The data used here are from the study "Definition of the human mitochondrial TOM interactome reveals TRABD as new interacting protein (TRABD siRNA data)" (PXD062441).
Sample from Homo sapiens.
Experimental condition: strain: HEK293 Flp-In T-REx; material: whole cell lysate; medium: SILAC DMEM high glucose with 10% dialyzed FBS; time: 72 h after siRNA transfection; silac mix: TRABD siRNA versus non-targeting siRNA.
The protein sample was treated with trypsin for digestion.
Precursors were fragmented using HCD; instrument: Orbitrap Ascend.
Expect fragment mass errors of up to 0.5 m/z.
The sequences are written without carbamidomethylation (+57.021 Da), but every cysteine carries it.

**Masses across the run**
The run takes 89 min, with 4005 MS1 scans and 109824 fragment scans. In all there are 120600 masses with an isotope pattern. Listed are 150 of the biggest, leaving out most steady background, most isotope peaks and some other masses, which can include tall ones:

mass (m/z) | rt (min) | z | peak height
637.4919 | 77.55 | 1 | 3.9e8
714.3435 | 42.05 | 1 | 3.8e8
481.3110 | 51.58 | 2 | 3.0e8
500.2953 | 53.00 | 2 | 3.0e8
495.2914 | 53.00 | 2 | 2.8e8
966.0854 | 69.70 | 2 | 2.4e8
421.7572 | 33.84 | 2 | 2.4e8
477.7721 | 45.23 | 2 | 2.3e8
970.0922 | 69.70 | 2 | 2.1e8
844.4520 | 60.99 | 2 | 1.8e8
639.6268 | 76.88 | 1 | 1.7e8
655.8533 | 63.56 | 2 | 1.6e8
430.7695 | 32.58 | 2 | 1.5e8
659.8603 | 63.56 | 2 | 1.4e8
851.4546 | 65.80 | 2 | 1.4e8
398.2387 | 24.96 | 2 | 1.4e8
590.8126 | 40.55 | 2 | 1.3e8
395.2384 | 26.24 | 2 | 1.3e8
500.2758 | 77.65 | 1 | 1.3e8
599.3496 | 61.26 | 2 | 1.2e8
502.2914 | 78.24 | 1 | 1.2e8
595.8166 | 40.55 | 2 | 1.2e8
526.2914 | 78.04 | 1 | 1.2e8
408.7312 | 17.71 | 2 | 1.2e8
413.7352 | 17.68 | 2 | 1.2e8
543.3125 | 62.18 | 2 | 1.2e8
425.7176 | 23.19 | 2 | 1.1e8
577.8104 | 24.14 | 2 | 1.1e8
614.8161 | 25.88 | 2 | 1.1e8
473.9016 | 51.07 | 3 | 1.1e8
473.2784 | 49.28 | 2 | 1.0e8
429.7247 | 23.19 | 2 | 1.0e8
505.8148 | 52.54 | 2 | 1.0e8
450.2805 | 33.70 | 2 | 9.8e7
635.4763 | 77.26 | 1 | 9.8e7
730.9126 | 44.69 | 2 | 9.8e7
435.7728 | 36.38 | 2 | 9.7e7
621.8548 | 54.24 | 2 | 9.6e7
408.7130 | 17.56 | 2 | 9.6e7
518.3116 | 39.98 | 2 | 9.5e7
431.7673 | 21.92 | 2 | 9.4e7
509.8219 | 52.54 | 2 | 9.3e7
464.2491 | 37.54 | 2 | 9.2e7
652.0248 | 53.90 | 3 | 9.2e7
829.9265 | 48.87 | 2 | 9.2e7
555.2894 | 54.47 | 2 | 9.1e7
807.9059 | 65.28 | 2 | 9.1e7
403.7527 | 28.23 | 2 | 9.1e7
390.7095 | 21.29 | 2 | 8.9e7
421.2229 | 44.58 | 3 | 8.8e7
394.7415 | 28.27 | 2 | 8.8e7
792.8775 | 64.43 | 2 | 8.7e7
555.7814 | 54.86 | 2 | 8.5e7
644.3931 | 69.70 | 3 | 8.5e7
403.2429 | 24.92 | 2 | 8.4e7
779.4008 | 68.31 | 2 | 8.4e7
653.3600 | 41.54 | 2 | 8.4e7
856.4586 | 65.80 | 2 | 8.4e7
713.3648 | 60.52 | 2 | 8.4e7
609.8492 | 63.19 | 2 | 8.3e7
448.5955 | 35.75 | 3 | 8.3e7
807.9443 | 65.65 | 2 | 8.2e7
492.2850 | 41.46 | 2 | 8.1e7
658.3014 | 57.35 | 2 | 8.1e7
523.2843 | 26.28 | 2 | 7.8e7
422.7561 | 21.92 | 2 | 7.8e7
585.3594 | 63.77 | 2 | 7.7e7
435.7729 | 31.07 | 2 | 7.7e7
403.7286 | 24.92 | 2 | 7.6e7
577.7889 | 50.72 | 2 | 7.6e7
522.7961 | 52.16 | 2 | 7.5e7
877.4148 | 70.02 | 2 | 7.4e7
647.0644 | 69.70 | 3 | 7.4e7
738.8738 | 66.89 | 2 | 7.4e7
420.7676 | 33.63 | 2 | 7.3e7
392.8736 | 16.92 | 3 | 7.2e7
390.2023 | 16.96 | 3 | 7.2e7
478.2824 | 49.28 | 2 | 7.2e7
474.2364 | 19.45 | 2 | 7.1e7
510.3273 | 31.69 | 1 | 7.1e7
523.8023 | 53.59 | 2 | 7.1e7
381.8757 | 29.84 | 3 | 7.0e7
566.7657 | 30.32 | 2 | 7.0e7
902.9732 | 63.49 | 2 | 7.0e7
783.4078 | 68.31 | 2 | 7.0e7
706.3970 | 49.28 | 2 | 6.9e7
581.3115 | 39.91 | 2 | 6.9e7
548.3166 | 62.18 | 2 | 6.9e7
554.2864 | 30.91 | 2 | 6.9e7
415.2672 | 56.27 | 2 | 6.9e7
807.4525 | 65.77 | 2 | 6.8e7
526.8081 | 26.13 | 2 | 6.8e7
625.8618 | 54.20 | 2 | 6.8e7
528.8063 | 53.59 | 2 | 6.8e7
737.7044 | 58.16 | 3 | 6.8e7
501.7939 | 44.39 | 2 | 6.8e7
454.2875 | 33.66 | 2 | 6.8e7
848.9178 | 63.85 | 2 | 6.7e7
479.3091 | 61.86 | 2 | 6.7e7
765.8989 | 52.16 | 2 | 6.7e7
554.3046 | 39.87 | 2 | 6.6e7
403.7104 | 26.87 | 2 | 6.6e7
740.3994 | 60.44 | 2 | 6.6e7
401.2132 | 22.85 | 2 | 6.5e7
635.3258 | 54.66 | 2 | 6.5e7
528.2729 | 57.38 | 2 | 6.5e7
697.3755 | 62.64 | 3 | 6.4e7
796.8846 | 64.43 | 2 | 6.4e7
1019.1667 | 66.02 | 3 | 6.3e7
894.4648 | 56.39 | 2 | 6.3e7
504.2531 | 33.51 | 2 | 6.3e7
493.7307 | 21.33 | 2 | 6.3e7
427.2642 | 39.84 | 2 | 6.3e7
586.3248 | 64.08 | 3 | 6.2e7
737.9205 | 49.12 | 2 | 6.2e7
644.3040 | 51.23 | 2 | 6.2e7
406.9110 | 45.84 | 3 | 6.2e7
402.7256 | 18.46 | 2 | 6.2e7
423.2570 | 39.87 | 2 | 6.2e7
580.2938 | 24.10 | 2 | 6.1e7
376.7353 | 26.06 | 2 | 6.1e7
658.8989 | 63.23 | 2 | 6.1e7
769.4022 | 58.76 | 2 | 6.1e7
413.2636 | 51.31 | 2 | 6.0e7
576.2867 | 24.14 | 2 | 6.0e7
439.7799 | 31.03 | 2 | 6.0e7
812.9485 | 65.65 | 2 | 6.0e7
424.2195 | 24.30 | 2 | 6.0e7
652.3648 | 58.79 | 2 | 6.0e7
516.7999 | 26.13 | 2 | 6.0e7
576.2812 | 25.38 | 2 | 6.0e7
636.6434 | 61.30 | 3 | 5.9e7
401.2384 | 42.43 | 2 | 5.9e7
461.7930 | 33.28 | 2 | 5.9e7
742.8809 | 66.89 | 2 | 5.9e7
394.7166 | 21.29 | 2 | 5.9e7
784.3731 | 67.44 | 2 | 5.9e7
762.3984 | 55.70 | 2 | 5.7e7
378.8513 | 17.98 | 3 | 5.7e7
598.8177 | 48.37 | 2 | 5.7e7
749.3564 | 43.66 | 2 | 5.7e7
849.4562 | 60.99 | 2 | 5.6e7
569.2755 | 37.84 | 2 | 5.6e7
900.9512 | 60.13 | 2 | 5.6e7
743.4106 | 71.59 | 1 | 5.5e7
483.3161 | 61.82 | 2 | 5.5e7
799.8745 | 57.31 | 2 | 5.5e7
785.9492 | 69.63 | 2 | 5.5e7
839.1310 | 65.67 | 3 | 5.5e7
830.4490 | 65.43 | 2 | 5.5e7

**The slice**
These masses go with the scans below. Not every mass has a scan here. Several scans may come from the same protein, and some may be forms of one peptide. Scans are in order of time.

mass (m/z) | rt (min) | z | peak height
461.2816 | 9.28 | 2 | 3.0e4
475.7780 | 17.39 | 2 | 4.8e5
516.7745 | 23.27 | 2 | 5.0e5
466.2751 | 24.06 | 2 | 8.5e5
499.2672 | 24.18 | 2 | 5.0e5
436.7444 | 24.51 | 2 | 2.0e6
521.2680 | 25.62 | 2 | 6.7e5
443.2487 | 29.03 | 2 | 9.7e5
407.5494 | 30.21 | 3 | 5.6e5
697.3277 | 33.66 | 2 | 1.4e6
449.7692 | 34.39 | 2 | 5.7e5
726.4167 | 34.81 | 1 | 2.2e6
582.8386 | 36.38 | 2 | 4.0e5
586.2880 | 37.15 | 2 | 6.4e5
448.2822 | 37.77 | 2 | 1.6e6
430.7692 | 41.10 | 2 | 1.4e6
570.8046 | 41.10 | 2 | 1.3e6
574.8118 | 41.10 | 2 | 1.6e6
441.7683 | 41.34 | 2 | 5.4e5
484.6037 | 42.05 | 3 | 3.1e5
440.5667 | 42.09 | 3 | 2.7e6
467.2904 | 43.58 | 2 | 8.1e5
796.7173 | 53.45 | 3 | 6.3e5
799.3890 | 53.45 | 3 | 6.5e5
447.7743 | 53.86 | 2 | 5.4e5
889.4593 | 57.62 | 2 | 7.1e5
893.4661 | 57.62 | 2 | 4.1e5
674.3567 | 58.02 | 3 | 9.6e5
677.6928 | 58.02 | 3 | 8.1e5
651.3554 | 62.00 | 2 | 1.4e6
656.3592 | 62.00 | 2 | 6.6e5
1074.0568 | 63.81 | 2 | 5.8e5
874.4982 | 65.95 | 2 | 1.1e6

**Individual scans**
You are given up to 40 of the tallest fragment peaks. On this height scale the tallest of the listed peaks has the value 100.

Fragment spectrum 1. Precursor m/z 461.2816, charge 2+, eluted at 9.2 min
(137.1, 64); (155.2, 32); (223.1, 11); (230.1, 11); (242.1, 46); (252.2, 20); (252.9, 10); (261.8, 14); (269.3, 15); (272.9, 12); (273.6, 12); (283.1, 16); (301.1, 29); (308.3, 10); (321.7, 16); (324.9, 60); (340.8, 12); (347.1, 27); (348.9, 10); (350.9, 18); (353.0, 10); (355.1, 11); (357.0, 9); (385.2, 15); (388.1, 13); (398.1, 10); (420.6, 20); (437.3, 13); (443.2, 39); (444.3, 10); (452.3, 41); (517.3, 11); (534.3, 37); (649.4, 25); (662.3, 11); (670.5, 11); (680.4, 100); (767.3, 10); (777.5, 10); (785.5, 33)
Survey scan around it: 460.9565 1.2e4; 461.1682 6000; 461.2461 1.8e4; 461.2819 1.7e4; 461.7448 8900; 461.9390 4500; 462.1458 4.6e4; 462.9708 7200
What each peak is:
- 155.2: y1 +K(+8.01)
- 252.2: y2 +P
- 437.3: y4 +NA
- 534.3: y5 +P
- 649.4: y6 +D
- 785.5: y7 +K(+8.01)
- 388.1: b3 +K(+8.01)K(+8.01)D
- 670.5: b6 +PNA
- 137.1: y1-H2O
- 517.3: y5-NH3
- 452.3: prec-H2O++
Best candidate: K(+8.01)K(+8.01)DPNAPK(+8.01)
Estimated probability: 0.99
From: High mobility group protein B2 (HMGB2, P26583) (or a close relative)

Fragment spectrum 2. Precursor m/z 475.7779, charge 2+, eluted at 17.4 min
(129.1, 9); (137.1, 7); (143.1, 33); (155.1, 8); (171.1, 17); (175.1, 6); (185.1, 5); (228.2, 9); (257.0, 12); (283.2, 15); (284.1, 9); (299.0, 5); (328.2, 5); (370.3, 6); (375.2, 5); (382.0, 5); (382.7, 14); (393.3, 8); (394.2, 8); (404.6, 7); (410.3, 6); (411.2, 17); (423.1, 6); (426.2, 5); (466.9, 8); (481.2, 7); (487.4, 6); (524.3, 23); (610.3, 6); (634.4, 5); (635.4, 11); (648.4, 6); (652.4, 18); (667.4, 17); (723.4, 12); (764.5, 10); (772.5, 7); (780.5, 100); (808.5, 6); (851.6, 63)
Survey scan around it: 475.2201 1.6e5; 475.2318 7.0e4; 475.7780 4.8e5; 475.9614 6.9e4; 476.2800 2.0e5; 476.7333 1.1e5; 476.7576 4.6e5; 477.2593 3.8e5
What each peak is:
- 155.1: y1 +K(+8.01)
- 283.2: y3 +GA
- 411.2: y4 +Q
- 524.3: y5 +I
- 652.4: y6 +Q
- 723.4: y7 +A
- 780.5: y8 +G
- 851.6: y9 +A
- 426.2: y9++
- 171.1: b2 +VA
- 228.2: b3 +G
- 299.0: b4 +A
- 137.1: y1-H2O
- 393.3: y4-H2O
- 394.2: y4-NH3
- 634.4: y6-H2O
- 635.4: y6-NH3
- 410.3: b5-NH3
- 143.1: a2
- 466.9: prec-H2O++
Best candidate: VAGAQIQGAK(+8.01)
Estimated probability: 0.99
From: NAD(P) transhydrogenase, mitochondrial (NNT, Q13423)

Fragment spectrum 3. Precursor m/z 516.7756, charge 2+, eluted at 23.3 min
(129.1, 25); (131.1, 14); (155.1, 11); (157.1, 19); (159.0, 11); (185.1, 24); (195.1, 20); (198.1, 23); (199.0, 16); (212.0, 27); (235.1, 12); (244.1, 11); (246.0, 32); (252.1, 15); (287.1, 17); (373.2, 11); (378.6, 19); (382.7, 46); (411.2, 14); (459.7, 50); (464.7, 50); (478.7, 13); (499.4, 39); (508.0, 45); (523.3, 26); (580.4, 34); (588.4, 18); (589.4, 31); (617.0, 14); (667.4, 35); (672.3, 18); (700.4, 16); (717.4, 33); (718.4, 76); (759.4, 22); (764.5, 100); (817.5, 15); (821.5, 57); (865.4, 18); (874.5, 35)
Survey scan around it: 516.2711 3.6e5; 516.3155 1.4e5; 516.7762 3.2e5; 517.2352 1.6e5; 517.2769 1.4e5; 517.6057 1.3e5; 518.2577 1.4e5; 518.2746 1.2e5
What each peak is:
- 185.1: y1 +R(+10.01)
- 523.3: y4 +PQL
- 580.4: y5 +G
- 667.4: y6 +S
- 764.5: y7 +P
- 382.7: y7++
- 821.5: y8 +G
- 411.2: y8++
- 459.7: y9++ +P
- 212.0: b2 +NP
- 195.1: b2-NH3
- 252.1: b3-NH3
- 589.4: b7-H2O
- 717.4: b8-H2O
- 508.0: prec-H2O++
Best candidate: NPGPSGPQLR(+10.01)
Estimated probability: 0.99
From: Syntaxin-12 (STX12, Q86Y82)

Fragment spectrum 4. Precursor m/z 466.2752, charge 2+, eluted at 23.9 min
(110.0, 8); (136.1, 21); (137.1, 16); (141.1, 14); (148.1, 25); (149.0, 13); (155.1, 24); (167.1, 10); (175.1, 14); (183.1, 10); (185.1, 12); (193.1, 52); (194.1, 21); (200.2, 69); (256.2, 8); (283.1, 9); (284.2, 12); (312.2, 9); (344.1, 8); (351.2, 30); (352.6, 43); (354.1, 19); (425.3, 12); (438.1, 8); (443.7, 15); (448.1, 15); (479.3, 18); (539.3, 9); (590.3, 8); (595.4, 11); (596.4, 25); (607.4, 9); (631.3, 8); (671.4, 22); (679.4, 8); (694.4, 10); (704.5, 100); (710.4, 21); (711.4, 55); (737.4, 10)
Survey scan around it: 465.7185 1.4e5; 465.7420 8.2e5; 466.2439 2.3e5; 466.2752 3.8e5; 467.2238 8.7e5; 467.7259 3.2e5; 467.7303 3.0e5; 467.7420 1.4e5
What each peak is:
- 155.1: y1 +K(+8.01)
- 351.2: y3 +PV
- 479.3: y5 +GA
- 607.4: y6 +Q
- 704.5: y7 +P
- 352.6: y7++
- 590.3: y6-NH3
- 200.2: a2
Best candidate: NIPQGAPVK(+8.01)
Estimated probability: 0.99
From: NAD(P) transhydrogenase, mitochondrial (NNT, Q13423)

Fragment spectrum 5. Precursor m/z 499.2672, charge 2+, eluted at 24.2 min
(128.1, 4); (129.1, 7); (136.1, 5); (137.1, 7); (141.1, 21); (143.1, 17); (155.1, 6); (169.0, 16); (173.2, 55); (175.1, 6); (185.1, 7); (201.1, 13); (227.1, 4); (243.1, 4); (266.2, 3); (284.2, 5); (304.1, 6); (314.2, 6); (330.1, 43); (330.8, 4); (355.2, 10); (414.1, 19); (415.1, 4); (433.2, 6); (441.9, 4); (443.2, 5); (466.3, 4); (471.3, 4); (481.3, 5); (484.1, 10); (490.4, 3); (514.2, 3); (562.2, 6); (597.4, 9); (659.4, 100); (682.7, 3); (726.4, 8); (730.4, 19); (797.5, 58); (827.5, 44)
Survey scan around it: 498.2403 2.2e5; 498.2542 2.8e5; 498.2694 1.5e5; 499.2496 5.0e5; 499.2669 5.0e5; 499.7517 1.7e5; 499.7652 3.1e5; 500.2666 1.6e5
What each peak is:
- 155.1: y1 +K(+8.01)
- 284.2: y2 +E
- 355.2: y3 +A
- 484.1: y4 +E
- 597.4: y5 +L
- 726.4: y6 +E
- 797.5: y7 +A
- 201.1: b2 +TV
- 514.2: b5 +AEL
- 137.1: y1-H2O
- 266.2: y2-H2O
- 466.3: y4-H2O
- 173.2: a2
- 490.4: prec-H2O++
Best candidate: TVAELEAEK(+8.01)
Estimated probability: 0.99
From: NAD(P) transhydrogenase, mitochondrial (NNT, Q13423)

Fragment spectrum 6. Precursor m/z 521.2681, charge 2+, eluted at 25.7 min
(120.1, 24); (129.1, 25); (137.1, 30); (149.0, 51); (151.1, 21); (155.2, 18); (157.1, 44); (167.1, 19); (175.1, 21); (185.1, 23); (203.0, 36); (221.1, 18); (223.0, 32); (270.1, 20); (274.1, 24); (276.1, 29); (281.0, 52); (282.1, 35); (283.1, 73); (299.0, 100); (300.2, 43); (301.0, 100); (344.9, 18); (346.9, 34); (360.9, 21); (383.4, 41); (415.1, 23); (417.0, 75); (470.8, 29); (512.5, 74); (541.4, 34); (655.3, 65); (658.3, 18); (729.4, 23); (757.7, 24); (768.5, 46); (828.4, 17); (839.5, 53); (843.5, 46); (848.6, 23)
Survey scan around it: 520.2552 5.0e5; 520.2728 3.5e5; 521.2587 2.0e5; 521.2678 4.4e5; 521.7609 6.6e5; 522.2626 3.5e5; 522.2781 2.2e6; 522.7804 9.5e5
What each peak is:
- 155.2: y1 +K(+8.01)
- 270.1: y2 +D
- 383.4: y3 +I
- 541.4: y5 +SA
- 655.3: y6 +N
- 768.5: y7 +L
- 839.5: y8 +A
- 203.0: b2 +SD
- 274.1: b3 +A
- 137.1: y1-H2O
- 185.1: b2-H2O
- 175.1: a2
- 512.5: prec-H2O++
Best candidate: SDALNSAIDK(+8.01)
Estimated probability: 0.99
From: Catenin alpha-1 (CTNNA1, P35221)

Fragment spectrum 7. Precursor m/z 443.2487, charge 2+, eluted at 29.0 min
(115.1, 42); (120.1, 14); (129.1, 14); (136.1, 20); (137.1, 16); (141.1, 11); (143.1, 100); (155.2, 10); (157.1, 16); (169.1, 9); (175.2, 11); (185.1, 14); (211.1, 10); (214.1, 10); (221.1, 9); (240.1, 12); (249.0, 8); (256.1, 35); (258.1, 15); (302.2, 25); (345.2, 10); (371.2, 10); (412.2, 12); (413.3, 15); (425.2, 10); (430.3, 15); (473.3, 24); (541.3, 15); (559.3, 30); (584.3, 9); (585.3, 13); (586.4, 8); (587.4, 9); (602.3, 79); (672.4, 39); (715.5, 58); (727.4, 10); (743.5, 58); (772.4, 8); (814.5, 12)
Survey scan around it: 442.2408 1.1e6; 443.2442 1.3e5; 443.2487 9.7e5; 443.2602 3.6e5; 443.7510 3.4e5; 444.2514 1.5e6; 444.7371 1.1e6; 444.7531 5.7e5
What each peak is:
- 155.2: y1 +K(+8.01)
- 302.2: y2 +F
- 430.3: y3 +Q
- 559.3: y4 +E
- 672.4: y5 +L
- 743.5: y6 +A
- 814.5: y7 +A
- 143.1: b2 +AA
- 214.1: b3 +A
- 584.3: b6 +LEQ
- 412.2: y3-H2O
- 413.3: y3-NH3
- 541.3: y4-H2O
- 115.1: a2
- 120.1: imm. F
Best candidate: AAALEQFK(+8.01)
Estimated probability: 0.99
From: NAD(P) transhydrogenase, mitochondrial (NNT, Q13423)

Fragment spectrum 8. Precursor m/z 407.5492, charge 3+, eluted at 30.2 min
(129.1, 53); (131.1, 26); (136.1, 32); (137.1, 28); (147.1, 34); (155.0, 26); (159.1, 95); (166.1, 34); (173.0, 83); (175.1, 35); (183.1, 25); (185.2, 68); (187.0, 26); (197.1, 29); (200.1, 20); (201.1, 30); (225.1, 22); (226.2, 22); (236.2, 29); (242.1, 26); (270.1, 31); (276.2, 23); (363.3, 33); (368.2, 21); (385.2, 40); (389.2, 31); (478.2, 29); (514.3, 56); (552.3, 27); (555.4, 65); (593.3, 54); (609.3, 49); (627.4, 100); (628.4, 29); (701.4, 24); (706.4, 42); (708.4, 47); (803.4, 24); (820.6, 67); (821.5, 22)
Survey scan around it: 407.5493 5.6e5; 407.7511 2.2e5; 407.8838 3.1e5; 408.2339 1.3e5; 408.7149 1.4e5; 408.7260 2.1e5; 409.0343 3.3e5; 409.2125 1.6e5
What each peak is:
- 155.0: y1 +K(+8.01)
- 226.2: y2 +A
- 363.3: y3 +H
- 478.2: y4 +D
- 593.3: y5 +D
- 706.4: y6 +L
- 236.2: y6+++
- 820.6: y7 +N
- 201.1: b2 +LS
- 803.4: y7-NH3
- 183.1: b2-H2O
- 270.1: b3-H2O
- 173.0: a2
- 821.5: y7 isotope
Best candidate: LSSLNLDDHAK(+8.01)
Estimated probability: 0.99
From: Small ribosomal subunit protein mS35 (MRPS35, P82673)

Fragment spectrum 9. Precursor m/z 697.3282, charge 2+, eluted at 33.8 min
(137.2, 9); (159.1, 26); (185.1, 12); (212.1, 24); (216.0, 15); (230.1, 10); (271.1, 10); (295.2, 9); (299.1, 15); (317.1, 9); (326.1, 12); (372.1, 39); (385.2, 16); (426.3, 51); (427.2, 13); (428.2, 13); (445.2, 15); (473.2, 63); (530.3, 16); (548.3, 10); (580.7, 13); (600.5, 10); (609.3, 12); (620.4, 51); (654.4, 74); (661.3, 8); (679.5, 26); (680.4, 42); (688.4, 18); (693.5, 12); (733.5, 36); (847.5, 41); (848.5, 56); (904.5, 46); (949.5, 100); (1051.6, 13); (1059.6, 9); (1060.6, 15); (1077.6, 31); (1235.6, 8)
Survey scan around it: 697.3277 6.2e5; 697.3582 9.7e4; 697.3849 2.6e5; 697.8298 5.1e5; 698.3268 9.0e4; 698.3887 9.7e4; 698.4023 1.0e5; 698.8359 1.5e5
What each peak is:
- 212.1: y2 +GK(+8.01)
- 372.1: y3 +C
- 473.2: y4 +T
- 620.4: y5 +F
- 733.5: y6 +L
- 848.5: y7 +D
- 949.5: y8 +T
- 1077.6: y9 +Q
- 1235.6: y11 +GT
- 159.1: b2 +TG
- 216.0: b3 +G
- 317.1: b4 +T
- 445.2: b5 +Q
- 661.3: b7 +TD
- 137.2: y1-H2O
- 1059.6: y9-H2O
- 1060.6: y9-NH3
- 530.3: y9-H2O++
- 609.3: y11-H2O++
- 299.1: b4-H2O
- 428.2: b5-NH3
- 688.4: prec-H2O++
Best candidate: TGGTQTDLFTCGK(+8.01)
Estimated probability: 0.99
From: Transcription elongation factor A protein 1 (TCEA1, P23193) (or a close relative)

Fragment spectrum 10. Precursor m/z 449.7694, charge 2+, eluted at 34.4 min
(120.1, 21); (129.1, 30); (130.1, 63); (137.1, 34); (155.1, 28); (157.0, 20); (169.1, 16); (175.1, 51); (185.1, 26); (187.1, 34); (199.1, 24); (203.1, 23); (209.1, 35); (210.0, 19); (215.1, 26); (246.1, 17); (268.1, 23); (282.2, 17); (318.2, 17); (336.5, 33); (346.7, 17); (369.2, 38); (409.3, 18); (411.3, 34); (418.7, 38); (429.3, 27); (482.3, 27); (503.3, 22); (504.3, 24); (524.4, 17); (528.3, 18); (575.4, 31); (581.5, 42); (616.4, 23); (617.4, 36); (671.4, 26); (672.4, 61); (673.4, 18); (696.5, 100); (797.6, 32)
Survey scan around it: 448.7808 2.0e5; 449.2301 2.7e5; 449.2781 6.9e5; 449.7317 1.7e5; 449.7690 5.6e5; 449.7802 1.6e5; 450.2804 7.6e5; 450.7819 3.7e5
What each peak is:
- 155.1: y1 +K(+8.01)
- 268.1: y2 +I
- 369.2: y3 +T
- 482.3: y4 +L
- 581.5: y5 +V
- 696.5: y6 +D
- 797.6: y7 +T
- 203.1: b2 +TT
- 318.2: b3 +D
- 137.1: y1-H2O
- 185.1: b2-H2O
- 175.1: a2
Best candidate: TTDVLTIK(+8.01)
Estimated probability: 0.99
From: Small ribosomal subunit protein mS35 (MRPS35, P82673)

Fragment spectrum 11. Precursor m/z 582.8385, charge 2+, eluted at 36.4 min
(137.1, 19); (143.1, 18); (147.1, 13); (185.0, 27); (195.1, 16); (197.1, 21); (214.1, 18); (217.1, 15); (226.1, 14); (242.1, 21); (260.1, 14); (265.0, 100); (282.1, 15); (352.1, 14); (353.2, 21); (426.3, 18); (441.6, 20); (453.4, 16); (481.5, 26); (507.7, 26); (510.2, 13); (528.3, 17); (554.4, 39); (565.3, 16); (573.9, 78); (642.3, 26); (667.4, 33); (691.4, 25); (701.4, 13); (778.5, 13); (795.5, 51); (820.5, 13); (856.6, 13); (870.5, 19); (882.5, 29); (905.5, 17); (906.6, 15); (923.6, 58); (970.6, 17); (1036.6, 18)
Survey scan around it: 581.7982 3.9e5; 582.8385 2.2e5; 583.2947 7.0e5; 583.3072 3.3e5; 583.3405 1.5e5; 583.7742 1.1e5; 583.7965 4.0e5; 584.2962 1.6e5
What each peak is:
- 185.0: y1 +R(+10.01)
- 426.3: y3 +QL
- 554.4: y4 +Q
- 667.4: y5 +L
- 795.5: y6 +Q
- 923.6: y7 +Q
- 1036.6: y8 +L
- 242.1: b2 +QL
- 778.5: y6-NH3
- 353.2: b3-NH3
- 214.1: a2
- 573.9: prec-H2O++
Best candidate: QLQQLQQLR(+10.01)
Estimated probability: 0.99
From: U4/U6.U5 tri-snRNP-associated protein 1 (SART1, O43290)

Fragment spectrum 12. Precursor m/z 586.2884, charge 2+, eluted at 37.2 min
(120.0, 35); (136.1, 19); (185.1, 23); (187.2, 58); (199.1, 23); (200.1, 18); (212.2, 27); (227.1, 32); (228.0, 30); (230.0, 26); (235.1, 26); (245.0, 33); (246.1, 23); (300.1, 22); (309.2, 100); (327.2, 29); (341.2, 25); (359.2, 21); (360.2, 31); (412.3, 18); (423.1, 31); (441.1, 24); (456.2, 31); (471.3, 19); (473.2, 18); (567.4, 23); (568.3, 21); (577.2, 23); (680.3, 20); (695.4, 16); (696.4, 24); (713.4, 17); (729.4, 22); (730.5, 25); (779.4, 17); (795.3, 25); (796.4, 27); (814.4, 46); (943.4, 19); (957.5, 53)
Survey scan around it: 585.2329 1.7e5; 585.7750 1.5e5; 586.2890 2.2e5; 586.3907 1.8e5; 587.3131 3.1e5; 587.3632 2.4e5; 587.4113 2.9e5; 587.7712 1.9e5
What each peak is:
- 212.2: y2 +GK(+8.01)
- 309.2: y3 +P
- 456.2: y4 +F
- 713.4: y6 +QE
- 814.4: y7 +T
- 245.0: b2 +ED
- 567.4: y5-H2O
- 695.4: y6-H2O
- 696.4: y6-NH3
- 227.1: b2-H2O
- 341.2: b3-NH3
- 441.1: b4-H2O
- 943.4: b8-NH3
- 577.2: prec-H2O++
- 120.0: imm. F
Best candidate: EDITQEFPGK(+8.01)
Estimated probability: 0.99
From: Eukaryotic translation initiation factor 4 gamma 2 (EIF4G2, P78344)

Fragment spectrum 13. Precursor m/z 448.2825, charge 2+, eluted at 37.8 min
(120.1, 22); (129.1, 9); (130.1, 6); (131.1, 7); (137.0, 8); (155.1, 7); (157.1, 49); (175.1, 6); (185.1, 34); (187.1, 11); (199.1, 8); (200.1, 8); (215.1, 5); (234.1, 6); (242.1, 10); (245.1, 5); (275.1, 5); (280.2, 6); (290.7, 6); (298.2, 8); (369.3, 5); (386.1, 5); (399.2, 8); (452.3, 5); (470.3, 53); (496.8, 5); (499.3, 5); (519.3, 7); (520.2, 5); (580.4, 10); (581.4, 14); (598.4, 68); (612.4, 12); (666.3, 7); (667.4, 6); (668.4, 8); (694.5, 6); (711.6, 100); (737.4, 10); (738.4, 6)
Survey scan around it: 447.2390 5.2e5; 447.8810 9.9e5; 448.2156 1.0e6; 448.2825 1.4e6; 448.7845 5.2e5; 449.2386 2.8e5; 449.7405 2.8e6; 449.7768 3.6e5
What each peak is:
- 399.2: y3 +TLR(+10.01)
- 470.3: y4 +A
- 598.4: y5 +Q
- 711.6: y6 +L
- 452.3: y4-H2O
- 157.1: a2
- 185.1: y1 or b2
- 298.2: y2 or b3
- 580.4: b6-H2O or y5-H2O
- 581.4: b6-NH3 or y5-NH3
Best candidate: AILQATLR(+10.01)
Estimated probability: 0.99
From: Aminoacyl tRNA synthase complex-interacting multifunctional protein 1 (AIMP1, Q12904)

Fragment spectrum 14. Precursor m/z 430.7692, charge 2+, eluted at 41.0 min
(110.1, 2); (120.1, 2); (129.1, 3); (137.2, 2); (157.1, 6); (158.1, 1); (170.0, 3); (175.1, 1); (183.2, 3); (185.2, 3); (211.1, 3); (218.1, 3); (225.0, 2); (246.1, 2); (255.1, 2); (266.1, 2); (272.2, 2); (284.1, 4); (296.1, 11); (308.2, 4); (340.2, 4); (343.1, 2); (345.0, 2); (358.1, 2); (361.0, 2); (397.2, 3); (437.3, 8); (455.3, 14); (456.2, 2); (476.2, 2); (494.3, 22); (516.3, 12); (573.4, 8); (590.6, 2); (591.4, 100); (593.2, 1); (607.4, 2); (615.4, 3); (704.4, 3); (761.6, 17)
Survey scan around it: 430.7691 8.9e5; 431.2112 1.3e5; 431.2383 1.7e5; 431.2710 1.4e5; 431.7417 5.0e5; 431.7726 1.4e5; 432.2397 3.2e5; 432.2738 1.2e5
What each peak is:
- 284.1: y2 +EK(+8.01)
- 397.2: y3 +L
- 494.3: y4 +P
- 591.4: y5 +P
- 296.1: y5++
- 704.4: y6 +L
- 761.6: y7 +G
- 157.1: b2 +VG
- 573.4: y5-H2O
- 129.1: a2
Best candidate: VGLPPLEK(+8.01)
Estimated probability: 0.99
From: Trifunctional enzyme subunit beta, mitochondrial (HADHB, P55084)

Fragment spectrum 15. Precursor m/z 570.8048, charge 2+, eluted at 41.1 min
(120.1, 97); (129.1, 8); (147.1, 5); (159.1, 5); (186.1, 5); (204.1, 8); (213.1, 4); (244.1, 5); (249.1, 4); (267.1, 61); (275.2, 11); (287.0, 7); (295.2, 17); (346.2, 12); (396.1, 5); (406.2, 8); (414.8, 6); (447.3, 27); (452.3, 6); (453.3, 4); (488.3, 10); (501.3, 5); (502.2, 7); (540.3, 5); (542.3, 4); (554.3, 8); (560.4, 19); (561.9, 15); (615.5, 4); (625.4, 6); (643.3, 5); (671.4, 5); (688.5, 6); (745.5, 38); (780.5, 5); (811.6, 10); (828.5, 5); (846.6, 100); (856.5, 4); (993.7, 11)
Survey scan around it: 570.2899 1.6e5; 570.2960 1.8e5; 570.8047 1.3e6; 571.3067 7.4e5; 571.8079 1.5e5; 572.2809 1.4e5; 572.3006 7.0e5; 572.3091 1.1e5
What each peak is:
- 147.1: y1 +K
- 204.1: y2 +G
- 275.2: y3 +A
- 346.2: y4 +A
- 447.3: y5 +T
- 560.4: y6 +I
- 688.5: y7 +Q
- 745.5: y8 +G
- 846.6: y9 +T
- 993.7: y10 +F
- 295.2: b2 +FF
- 396.1: b3 +T
- 129.1: y1-H2O
- 186.1: y2-H2O
- 542.3: y6-H2O
- 671.4: y7-NH3
- 828.5: y9-H2O
- 414.8: y9-H2O++
- 488.3: y10-H2O++
- 267.1: a2
- 561.9: prec-H2O++
Best candidate: FFTGQITAAGK
Estimated probability: 0.99
From: NAD(P) transhydrogenase, mitochondrial (NNT, Q13423)

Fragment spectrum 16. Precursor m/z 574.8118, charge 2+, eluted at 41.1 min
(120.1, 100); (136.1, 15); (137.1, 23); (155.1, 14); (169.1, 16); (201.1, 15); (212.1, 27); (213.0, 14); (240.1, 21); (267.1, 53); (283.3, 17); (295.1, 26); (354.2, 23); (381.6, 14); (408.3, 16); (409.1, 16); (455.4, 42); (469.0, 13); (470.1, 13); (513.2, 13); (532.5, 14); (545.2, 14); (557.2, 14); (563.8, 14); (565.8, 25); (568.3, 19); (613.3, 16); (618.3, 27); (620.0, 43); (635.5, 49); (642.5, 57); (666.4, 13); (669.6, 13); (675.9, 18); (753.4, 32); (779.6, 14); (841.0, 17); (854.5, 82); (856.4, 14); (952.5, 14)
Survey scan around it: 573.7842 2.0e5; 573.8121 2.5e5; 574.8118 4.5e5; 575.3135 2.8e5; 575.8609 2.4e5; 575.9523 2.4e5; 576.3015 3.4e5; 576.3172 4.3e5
Relative to scan 15, this peptide measures about 8.01 Da heavier. The peaks in common include that scan's b2. Moved by the same mass: scan 15's y1 to 155.1, y2 to 212.1, y3 to 283.3, y4 to 354.2, y5 to 455.4.
What each peak is:
- 155.1: y1 +K(+8.01)
- 212.1: y2 +G
- 283.3: y3 +A
- 354.2: y4 +A
- 455.4: y5 +T
- 568.3: y6 +I
- 753.4: y8 +GQ
- 854.5: y9 +T
- 295.1: b2 +FF
- 137.1: y1-H2O
- 267.1: a2
- 565.8: prec-H2O++
Best candidate: FFTGQITAAGK(+8.01)
Estimated probability: 0.99
From: NAD(P) transhydrogenase, mitochondrial (NNT, Q13423)

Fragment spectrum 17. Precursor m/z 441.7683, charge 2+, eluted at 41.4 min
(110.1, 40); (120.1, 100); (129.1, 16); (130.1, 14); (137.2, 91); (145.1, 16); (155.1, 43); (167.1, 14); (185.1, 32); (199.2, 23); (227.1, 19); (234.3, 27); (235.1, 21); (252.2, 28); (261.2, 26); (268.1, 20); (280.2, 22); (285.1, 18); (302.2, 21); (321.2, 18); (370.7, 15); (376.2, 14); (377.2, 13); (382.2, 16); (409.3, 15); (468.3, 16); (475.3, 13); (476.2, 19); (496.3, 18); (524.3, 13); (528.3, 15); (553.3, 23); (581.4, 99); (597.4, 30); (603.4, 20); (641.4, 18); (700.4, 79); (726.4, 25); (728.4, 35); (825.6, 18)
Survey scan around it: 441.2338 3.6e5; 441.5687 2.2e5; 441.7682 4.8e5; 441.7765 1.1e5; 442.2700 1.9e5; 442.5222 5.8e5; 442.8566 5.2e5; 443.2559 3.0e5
What each peak is:
- 155.1: y1 +K(+8.01)
- 302.2: y2 +F
- 603.4: y5 +PFG
- 280.2: b2 +R(+10.01)I
- 524.3: b4 +PF
- 581.4: b5 +G
- 728.4: b6 +F
- 137.2: y1-H2O
- 285.1: y2-NH3
- 252.2: a2
- 496.3: a4
- 553.3: a5
- 120.1: imm. F
Best candidate: R(+10.01)IPFGFK(+8.01)
Estimated probability: 0.99
From: DNA-directed RNA polymerase II subunit RPB1 (POLR2A, P24928)

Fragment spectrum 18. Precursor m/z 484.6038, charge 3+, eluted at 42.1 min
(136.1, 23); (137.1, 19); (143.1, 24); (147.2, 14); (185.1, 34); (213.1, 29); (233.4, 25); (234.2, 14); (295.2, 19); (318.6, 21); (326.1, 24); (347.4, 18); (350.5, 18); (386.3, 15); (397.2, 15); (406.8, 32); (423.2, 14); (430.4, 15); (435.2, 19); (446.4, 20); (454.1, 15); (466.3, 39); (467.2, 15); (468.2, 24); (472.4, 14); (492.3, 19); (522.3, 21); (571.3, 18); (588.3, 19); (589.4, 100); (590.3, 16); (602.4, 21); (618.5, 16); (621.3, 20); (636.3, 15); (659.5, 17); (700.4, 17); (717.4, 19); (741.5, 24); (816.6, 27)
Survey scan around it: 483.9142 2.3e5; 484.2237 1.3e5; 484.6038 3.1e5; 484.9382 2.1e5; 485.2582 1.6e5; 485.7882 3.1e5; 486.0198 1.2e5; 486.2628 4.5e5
What each peak is:
- 185.1: y1 +R(+10.01)
- 435.2: y3 +HI
- 492.3: y4 +G
- 589.4: y5 +P
- 295.2: y5++
- 717.4: y6 +Q
- 816.6: y7 +V
- 636.3: b6
- 318.6: b6++
- 571.3: y5-H2O
- 700.4: y6-NH3
- 590.3: y5 isotope
Best candidate: NPPDIVVQPGHIR(+10.01)
Estimated probability: 0.99
From: Myelin protein zero-like protein 1 (MPZL1, O95297)

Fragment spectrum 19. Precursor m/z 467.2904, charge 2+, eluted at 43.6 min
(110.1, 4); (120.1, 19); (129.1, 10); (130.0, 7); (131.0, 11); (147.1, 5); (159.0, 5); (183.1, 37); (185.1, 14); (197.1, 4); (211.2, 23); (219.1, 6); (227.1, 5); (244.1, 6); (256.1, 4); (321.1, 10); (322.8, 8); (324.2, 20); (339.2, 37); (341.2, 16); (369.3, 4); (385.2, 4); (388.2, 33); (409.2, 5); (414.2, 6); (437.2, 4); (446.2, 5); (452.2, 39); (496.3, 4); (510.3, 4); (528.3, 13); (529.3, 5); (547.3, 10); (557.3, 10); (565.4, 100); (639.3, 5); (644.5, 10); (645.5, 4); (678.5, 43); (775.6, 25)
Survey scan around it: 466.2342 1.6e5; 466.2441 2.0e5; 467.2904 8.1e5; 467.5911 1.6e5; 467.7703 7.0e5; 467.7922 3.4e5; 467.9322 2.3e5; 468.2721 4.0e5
What each peak is:
- 185.1: y1 +R(+10.01)
- 339.2: y3 +PG
- 452.2: y4 +L
- 565.4: y5 +L
- 678.5: y6 +L
- 775.6: y7 +P
- 388.2: y7++
- 159.0: b2 +SA
- 256.1: b3 +P
- 369.3: b4 +L
- 321.1: y3-H2O
- 547.3: y5-H2O
- 131.0: a2
- 341.2: a4
Best candidate: SAPLLLPGR(+10.01)
Estimated probability: 0.99
From: NAD(P) transhydrogenase, mitochondrial (NNT, Q13423)

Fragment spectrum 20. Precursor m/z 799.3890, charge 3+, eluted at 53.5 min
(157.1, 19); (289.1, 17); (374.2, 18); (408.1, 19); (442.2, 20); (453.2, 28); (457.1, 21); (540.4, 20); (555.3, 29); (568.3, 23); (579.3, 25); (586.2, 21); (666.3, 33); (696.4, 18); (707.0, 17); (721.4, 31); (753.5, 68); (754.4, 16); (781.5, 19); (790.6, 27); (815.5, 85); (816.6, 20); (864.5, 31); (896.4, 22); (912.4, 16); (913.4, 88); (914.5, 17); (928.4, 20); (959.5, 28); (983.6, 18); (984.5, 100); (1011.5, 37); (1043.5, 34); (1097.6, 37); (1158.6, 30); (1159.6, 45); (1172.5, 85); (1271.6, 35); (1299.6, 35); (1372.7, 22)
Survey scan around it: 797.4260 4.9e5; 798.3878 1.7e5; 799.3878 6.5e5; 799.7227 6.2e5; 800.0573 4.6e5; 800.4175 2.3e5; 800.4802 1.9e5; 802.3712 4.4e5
What each peak is:
- 453.2: y4
- 568.3: y5 +D
- 696.4: y6 +Q
- 753.5: y7 +G
- 913.4: y8 +C
- 457.1: y8++
- 984.5: y9 +A
- 1097.6: y10 +L
- 442.2: b5
- 579.3: b6 +H
- 666.3: b7 +S
- 864.5: b9 +PT
- 1011.5: b10 +F
- 586.2: b11++ +C
- 1299.6: b12 +Q
- 707.0: b13++ +L
- 896.4: y8-NH3
- 157.1: a2
- 983.6: a10
- 754.4: y7 isotope
- 914.5: y8 isotope
Best candidate: ALSAVHSPTFCQLACGQDGQLK(+8.01)
Estimated probability: 0.99
From: Ribonucleoprotein PTB-binding 1 (RAVER1, Q8IY67)

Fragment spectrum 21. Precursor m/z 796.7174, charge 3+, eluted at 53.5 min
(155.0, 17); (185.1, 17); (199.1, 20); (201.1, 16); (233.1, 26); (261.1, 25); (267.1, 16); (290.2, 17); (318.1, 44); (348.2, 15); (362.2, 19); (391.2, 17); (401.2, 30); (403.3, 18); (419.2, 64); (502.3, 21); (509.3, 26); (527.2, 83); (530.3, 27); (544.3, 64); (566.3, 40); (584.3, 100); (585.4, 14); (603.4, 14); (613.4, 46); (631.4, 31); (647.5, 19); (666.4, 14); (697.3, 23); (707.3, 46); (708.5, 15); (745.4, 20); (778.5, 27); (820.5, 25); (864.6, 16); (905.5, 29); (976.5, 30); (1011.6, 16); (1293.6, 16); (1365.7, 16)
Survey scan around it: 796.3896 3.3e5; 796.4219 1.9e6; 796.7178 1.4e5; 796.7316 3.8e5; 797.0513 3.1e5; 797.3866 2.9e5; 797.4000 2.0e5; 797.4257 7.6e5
Relative to scan 20, the neutral mass is about 8.01 Da lighter. Recurring here: scan 20's b7, b9, b10 and b13++. Moved by the same mass: that scan's y7 to 745.4, y9 to 976.5.
What each peak is:
- 745.4: y7
- 976.5: y9 +AC
- 185.1: b2 +AL
- 290.2: b6++
- 666.4: b7 +S
- 864.6: b9 +PT
- 1011.6: b10 +F
- 707.3: b13++ +CQL
- 905.5: y8 or y16++
Best candidate: ALSAVHSPTFCQLACGQDGQLK
Estimated probability: 0.90
From: Ribonucleoprotein PTB-binding 1 (RAVER1, Q8IY67)

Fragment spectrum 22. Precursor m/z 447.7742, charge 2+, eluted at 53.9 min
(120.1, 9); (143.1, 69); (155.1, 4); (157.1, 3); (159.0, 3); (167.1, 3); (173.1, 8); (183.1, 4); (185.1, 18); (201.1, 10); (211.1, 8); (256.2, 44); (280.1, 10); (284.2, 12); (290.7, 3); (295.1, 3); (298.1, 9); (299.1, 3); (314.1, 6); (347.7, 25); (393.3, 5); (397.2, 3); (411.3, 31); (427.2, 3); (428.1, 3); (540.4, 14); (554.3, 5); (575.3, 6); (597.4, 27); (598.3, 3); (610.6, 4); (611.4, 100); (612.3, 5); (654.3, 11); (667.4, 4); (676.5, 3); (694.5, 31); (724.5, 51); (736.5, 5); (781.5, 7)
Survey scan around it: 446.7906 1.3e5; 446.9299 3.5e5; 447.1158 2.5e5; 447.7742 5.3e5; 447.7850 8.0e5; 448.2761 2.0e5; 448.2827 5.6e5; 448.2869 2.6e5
What each peak is:
- 185.1: y1 +R(+10.01)
- 411.3: y3 +LL
- 694.5: y5 +PW
- 347.7: y5++
- 781.5: y6 +S
- 201.1: b2 +IS
- 167.1: y1-H2O
- 393.3: y3-H2O
- 676.5: y5-H2O
- 183.1: b2-H2O
- 173.1: a2
- 280.1: b3-H2O or y2-H2O
- 298.1: b3 or y2
- 597.4: y4 or b5
- 159.0: imm. W
Best candidate: ISPWLLR(+10.01)
Estimated probability: 0.99
From: DNA-directed RNA polymerase II subunit RPB1 (POLR2A, P24928)

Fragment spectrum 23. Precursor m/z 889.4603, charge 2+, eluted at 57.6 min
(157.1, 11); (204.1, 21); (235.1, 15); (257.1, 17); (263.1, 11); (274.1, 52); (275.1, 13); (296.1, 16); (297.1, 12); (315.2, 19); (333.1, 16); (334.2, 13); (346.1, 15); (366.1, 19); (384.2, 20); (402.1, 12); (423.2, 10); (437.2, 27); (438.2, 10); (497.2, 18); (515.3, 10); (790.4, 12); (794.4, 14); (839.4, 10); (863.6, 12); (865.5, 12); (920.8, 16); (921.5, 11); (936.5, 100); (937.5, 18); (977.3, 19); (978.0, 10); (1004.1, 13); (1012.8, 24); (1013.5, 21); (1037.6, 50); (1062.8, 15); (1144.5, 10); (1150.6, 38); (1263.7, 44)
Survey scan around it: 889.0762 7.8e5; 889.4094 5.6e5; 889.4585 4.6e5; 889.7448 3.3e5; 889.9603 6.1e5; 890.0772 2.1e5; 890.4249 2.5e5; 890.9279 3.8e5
What each peak is:
- 839.4: y8
- 936.5: y9 +P
- 1037.6: y10 +T
- 1150.6: y11 +I
- 1263.7: y12 +I
- 315.2: b3 +EAN
- 402.1: b4 +S
- 515.3: b5 +I
- 384.2: b4-H2O
- 497.2: b5-H2O
- 921.5: b9-H2O
- 937.5: y9 isotope
Best candidate: EANSIIITPGYGLCAAK
Estimated probability: 0.90
From: NAD(P) transhydrogenase, mitochondrial (NNT, Q13423)

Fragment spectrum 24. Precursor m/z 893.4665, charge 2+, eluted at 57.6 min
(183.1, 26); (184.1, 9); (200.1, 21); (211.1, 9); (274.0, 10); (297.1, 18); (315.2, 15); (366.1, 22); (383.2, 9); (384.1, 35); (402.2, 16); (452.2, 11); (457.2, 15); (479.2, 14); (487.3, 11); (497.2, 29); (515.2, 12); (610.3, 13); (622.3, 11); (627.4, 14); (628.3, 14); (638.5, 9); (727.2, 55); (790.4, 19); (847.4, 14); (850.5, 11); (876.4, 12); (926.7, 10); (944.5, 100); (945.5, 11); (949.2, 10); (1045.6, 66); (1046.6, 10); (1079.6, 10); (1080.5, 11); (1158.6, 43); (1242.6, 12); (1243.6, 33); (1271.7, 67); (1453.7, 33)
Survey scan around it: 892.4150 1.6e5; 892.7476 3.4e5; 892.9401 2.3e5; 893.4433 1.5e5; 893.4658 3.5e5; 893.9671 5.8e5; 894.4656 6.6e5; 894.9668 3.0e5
Compared with scan 23, the neutral mass is about 8.01 Da heavier. Shared peaks include scan 23's b3, b4 and b5. Shifted by that mass: that scan's y8 to 847.4, y9 to 944.5, y10 to 1045.6, y11 to 1158.6, y12 to 1271.7.
What each peak is:
- 457.2: y4
- 627.4: y6 +GL
- 790.4: y7 +Y
- 847.4: y8 +G
- 944.5: y9 +P
- 1045.6: y10 +T
- 1158.6: y11 +I
- 1271.7: y12 +I
- 315.2: b3 +EAN
- 402.2: b4 +S
- 515.2: b5 +I
- 628.3: b6 +I
- 183.1: b2-H2O
- 384.1: b4-H2O
- 497.2: b5-H2O
- 487.3: a5
- 297.1: b3-H2O or y3
- 610.3: b6-H2O or y6-NH3
- 945.5: y9 isotope
- 1046.6: y10 isotope
Best candidate: EANSIIITPGYGLCAAK(+8.01)
Estimated probability: 0.99
From: NAD(P) transhydrogenase, mitochondrial (NNT, Q13423)

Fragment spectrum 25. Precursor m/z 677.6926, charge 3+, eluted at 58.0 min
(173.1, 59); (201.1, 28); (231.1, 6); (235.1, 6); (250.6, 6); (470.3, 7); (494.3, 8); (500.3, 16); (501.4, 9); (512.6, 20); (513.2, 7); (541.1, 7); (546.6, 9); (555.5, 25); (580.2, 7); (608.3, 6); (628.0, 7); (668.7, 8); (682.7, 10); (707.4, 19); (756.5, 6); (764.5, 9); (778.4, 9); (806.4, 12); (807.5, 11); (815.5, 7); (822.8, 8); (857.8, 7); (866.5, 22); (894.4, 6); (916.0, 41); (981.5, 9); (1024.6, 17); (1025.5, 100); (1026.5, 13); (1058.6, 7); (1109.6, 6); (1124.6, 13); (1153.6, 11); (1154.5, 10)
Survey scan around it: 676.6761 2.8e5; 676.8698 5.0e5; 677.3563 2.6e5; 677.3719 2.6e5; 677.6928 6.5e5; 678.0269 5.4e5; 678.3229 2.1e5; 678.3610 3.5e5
What each peak is:
- 815.5: y6
- 1025.5: y8 +PL
- 513.2: y8++
- 1124.6: y9 +V
- 822.8: y14++
- 866.5: y15++ +S
- 916.0: y16++ +V
- 201.1: b2 +TV
- 541.1: y4-NH3
- 173.1: a2
- 1026.5: y8 isotope
Best candidate: TVVSGLVNHVPLEQMQNR(+10.01)
Estimated probability: 0.90
From: Aminoacyl tRNA synthase complex-interacting multifunctional protein 1 (AIMP1, Q12904)

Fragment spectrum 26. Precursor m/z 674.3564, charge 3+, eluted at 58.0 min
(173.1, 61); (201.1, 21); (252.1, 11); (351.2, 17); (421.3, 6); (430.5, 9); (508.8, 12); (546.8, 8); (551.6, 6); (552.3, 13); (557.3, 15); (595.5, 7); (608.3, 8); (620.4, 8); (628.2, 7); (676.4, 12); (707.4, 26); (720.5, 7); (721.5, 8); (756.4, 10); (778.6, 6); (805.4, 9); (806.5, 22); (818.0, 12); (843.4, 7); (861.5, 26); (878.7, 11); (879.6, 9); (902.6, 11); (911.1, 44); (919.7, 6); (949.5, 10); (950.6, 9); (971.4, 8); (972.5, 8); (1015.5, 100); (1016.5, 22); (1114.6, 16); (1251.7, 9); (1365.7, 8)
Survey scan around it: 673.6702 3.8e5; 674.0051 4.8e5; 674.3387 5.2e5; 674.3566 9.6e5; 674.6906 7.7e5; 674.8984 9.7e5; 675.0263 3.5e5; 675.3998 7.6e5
Against scan 25, the neutral mass is about 10.01 Da lighter. The peaks in common include that scan's b2. Shifted by that mass, divided by the ion's charge: that scan's y6 to 805.4, y8 to 1015.5, y9 to 1114.6, y14++ to 818.0, y15++ to 861.5.
What each peak is:
- 676.4: y5
- 805.4: y6 +E
- 1015.5: y8 +PL
- 1114.6: y9 +V
- 1251.7: y10 +H
- 1365.7: y11 +N
- 818.0: y14++ +GLV
- 861.5: y15++ +S
- 911.1: y16++ +V
- 201.1: b2 +TV
- 557.3: b6
- 552.3: b11++
- 173.1: a2
- 1016.5: y8 isotope
Best candidate: TVVSGLVNHVPLEQMQNR
Estimated probability: 0.99
From: Aminoacyl tRNA synthase complex-interacting multifunctional protein 1 (AIMP1, Q12904)

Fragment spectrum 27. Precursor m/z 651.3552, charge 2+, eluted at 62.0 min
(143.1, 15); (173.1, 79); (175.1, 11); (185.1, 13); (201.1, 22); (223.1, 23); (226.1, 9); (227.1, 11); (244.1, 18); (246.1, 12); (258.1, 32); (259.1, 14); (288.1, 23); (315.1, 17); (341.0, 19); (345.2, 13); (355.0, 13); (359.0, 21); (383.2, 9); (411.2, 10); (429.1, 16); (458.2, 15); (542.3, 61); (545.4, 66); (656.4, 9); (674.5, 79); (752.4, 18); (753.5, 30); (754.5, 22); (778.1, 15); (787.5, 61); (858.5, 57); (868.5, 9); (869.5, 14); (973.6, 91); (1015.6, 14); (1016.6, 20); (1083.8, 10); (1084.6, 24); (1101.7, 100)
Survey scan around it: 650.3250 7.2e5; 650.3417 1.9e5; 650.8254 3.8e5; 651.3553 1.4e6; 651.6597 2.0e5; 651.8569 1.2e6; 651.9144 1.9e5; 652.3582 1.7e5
What each peak is:
- 175.1: y1 +R
- 246.1: y2 +A
- 345.2: y3 +V
- 458.2: y4 +L
- 545.4: y5 +S
- 674.5: y6 +E
- 787.5: y7 +L
- 858.5: y8 +A
- 973.6: y9 +D
- 1101.7: y10 +Q
- 201.1: b2 +TV
- 656.4: y6-H2O
- 1084.6: y10-NH3
- 542.3: y10-H2O++
- 173.1: a2
Best candidate: TVQDALESLVAR
Estimated probability: 0.99
From: Ubiquitin carboxyl-terminal hydrolase 10 (USP10, Q14694)

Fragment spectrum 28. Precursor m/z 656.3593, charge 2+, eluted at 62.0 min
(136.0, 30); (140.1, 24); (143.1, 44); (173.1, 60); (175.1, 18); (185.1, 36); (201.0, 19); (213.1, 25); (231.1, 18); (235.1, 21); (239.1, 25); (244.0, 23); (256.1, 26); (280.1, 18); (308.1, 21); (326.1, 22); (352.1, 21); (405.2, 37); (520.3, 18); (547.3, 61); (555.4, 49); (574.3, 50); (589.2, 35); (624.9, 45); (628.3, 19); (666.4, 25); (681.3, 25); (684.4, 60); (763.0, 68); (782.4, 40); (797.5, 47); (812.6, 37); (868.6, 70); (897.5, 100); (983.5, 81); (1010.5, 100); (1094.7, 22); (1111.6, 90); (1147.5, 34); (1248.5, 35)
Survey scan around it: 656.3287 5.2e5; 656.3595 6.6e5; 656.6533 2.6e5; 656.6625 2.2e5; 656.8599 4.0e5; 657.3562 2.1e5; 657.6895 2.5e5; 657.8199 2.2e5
Relative to scan 27, this peptide measures about 10.01 Da heavier. Shared peaks include scan 27's b2. Shifted by that mass: scan 27's y1 to 185.1, y2 to 256.1, y5 to 555.4, y6 to 684.4, y7 to 797.5.
What each peak is:
- 185.1: y1 +R(+10.01)
- 256.1: y2 +A
- 555.4: y5 +SLV
- 684.4: y6 +E
- 797.5: y7 +L
- 868.6: y8 +A
- 983.5: y9 +D
- 1111.6: y10 +Q
- 201.0: b2 +TV
- 628.3: b6
- 239.1: y2-NH3
- 666.4: y6-H2O
- 1094.7: y10-NH3
- 173.1: a2
Best candidate: TVQDALESLVAR(+10.01)
Estimated probability: 0.99
From: Ubiquitin carboxyl-terminal hydrolase 10 (USP10, Q14694)

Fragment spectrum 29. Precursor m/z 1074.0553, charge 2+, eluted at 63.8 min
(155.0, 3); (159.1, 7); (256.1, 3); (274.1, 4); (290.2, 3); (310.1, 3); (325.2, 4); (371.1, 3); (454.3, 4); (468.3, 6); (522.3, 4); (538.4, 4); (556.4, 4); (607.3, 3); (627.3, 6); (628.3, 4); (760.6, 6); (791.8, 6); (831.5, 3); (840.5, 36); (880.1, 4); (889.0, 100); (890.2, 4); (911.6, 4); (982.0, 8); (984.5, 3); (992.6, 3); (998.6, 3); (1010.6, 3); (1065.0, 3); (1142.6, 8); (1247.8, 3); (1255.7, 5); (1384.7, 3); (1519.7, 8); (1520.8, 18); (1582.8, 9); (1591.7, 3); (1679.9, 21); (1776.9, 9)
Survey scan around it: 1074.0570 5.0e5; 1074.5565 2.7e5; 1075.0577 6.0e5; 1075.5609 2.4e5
What each peak is:
- 155.0: y1 +K(+8.01)
- 325.2: y3 +GI
- 454.3: y4 +E
- 911.6: y9
- 998.6: y10 +S
- 1142.6: y12 +GS
- 1255.7: y13 +L
- 1384.7: y14 +E
- 1582.8: y16 +PT
- 1679.9: y17 +P
- 840.5: y17++
- 1776.9: y18 +P
- 889.0: y18++
- 982.0: y19++ +W
- 371.1: b3 +IAW
- 468.3: b4 +P
- 831.5: y17-H2O++
- 880.1: y18-H2O++
- 1065.0: prec-H2O++
- 159.1: imm. W
Best candidate: IAWPPPTELGSSGSALEEGIK(+8.01)
Estimated probability: 0.99
From: LIM domain and actin-binding protein 1 (LIMA1, Q9UHB6)

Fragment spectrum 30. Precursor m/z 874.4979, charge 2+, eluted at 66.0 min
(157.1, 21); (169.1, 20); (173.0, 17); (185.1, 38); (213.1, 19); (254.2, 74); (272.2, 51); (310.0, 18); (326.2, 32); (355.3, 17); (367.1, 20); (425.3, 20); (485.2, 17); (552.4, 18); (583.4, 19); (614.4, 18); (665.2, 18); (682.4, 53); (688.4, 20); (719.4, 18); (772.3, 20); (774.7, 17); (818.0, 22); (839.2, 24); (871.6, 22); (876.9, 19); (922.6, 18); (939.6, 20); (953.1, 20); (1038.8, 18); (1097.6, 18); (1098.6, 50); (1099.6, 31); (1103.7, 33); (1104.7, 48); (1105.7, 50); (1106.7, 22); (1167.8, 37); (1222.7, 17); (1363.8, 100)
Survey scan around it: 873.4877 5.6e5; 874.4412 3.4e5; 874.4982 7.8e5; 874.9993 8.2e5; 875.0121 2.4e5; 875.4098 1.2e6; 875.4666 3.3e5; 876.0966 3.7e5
What each peak is:
- 583.4: y5
- 682.4: y6 +V
- 939.6: y8 +QE
- 1038.8: y9 +V
- 1167.8: y10 +E
- 1363.8: y12 +PV
- 818.0: y15++ +ASL
- 185.1: b2 +IA
- 272.2: b3 +S
- 922.6: y8-NH3
- 254.2: b3-H2O
- 157.1: a2
Best candidate: IASLPVEVQEVSLLDK(+8.01)
Estimated probability: 0.99
From: Regulation of nuclear pre-mRNA domain-containing protein 1A (RPRD1A, Q96P16)

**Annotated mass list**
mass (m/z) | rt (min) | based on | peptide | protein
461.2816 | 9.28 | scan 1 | K(+8.01)K(+8.01)DPNAPK(+8.01) | HMGB2 (or a close relative)
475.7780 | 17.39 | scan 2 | VAGAQIQGAK(+8.01) | NNT
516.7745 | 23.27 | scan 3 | NPGPSGPQLR(+10.01) | STX12
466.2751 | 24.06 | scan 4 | NIPQGAPVK(+8.01) | NNT
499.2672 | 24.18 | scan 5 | TVAELEAEK(+8.01) | NNT
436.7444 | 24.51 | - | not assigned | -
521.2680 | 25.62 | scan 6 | SDALNSAIDK(+8.01) | CTNNA1
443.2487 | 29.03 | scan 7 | AAALEQFK(+8.01) | NNT
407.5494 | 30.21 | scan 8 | LSSLNLDDHAK(+8.01) | MRPS35
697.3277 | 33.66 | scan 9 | TGGTQTDLFTCGK(+8.01) | TCEA1 (or a close relative)
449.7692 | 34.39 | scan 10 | TTDVLTIK(+8.01) | MRPS35
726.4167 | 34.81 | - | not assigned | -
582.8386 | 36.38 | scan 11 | QLQQLQQLR(+10.01) | SART1
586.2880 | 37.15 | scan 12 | EDITQEFPGK(+8.01) | EIF4G2
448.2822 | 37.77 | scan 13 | AILQATLR(+10.01) | AIMP1
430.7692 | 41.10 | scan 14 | VGLPPLEK(+8.01) | HADHB
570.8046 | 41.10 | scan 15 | FFTGQITAAGK | NNT
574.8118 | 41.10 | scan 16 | FFTGQITAAGK(+8.01) | NNT
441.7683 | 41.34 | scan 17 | R(+10.01)IPFGFK(+8.01) | POLR2A
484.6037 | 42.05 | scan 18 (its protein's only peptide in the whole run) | NPPDIVVQPGHIR(+10.01) | MPZL1 (rests on one peptide)
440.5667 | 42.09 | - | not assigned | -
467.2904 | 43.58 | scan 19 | SAPLLLPGR(+10.01) | NNT
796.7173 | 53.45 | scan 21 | ALSAVHSPTFCQLACGQDGQLK | RAVER1
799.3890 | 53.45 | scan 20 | ALSAVHSPTFCQLACGQDGQLK(+8.01) | RAVER1
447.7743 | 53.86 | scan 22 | ISPWLLR(+10.01) | POLR2A
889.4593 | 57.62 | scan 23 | EANSIIITPGYGLCAAK | NNT
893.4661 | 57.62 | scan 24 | EANSIIITPGYGLCAAK(+8.01) | NNT
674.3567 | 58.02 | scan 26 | TVVSGLVNHVPLEQMQNR | AIMP1
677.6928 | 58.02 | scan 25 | TVVSGLVNHVPLEQMQNR(+10.01) | AIMP1
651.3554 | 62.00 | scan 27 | TVQDALESLVAR | USP10
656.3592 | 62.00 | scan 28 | TVQDALESLVAR(+10.01) | USP10
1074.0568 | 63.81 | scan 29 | IAWPPPTELGSSGSALEEGIK(+8.01) | LIMA1
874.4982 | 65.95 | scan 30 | IASLPVEVQEVSLLDK(+8.01) | RPRD1A

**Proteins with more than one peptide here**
- Scans 2, 4, 5, 7, 15, 16, 19, 23 and 24: 7 peptides of NAD(P) transhydrogenase, mitochondrial (NNT, Q13423). These scans cover residues 108-117, 214-224, 260-267, 443-451, 454-462, 769-777 and 923-939 of its 1086 residues.
- Scans 8 and 10: 2 peptides of Small ribosomal subunit protein mS35 (MRPS35, P82673). These scans cover residues 177-187 and 201-208 of its 323 residues.
- Scans 13, 25 and 26: 2 peptides of Aminoacyl tRNA synthase complex-interacting multifunctional protein 1 (AIMP1, Q12904). These scans cover residues 36-43 and 188-205 of its 312 residues.
- Scans 17 and 22: 2 peptides of DNA-directed RNA polymerase II subunit RPB1 (POLR2A, P24928). These scans cover residues 797-803 and 1207-1213 of its 1970 residues.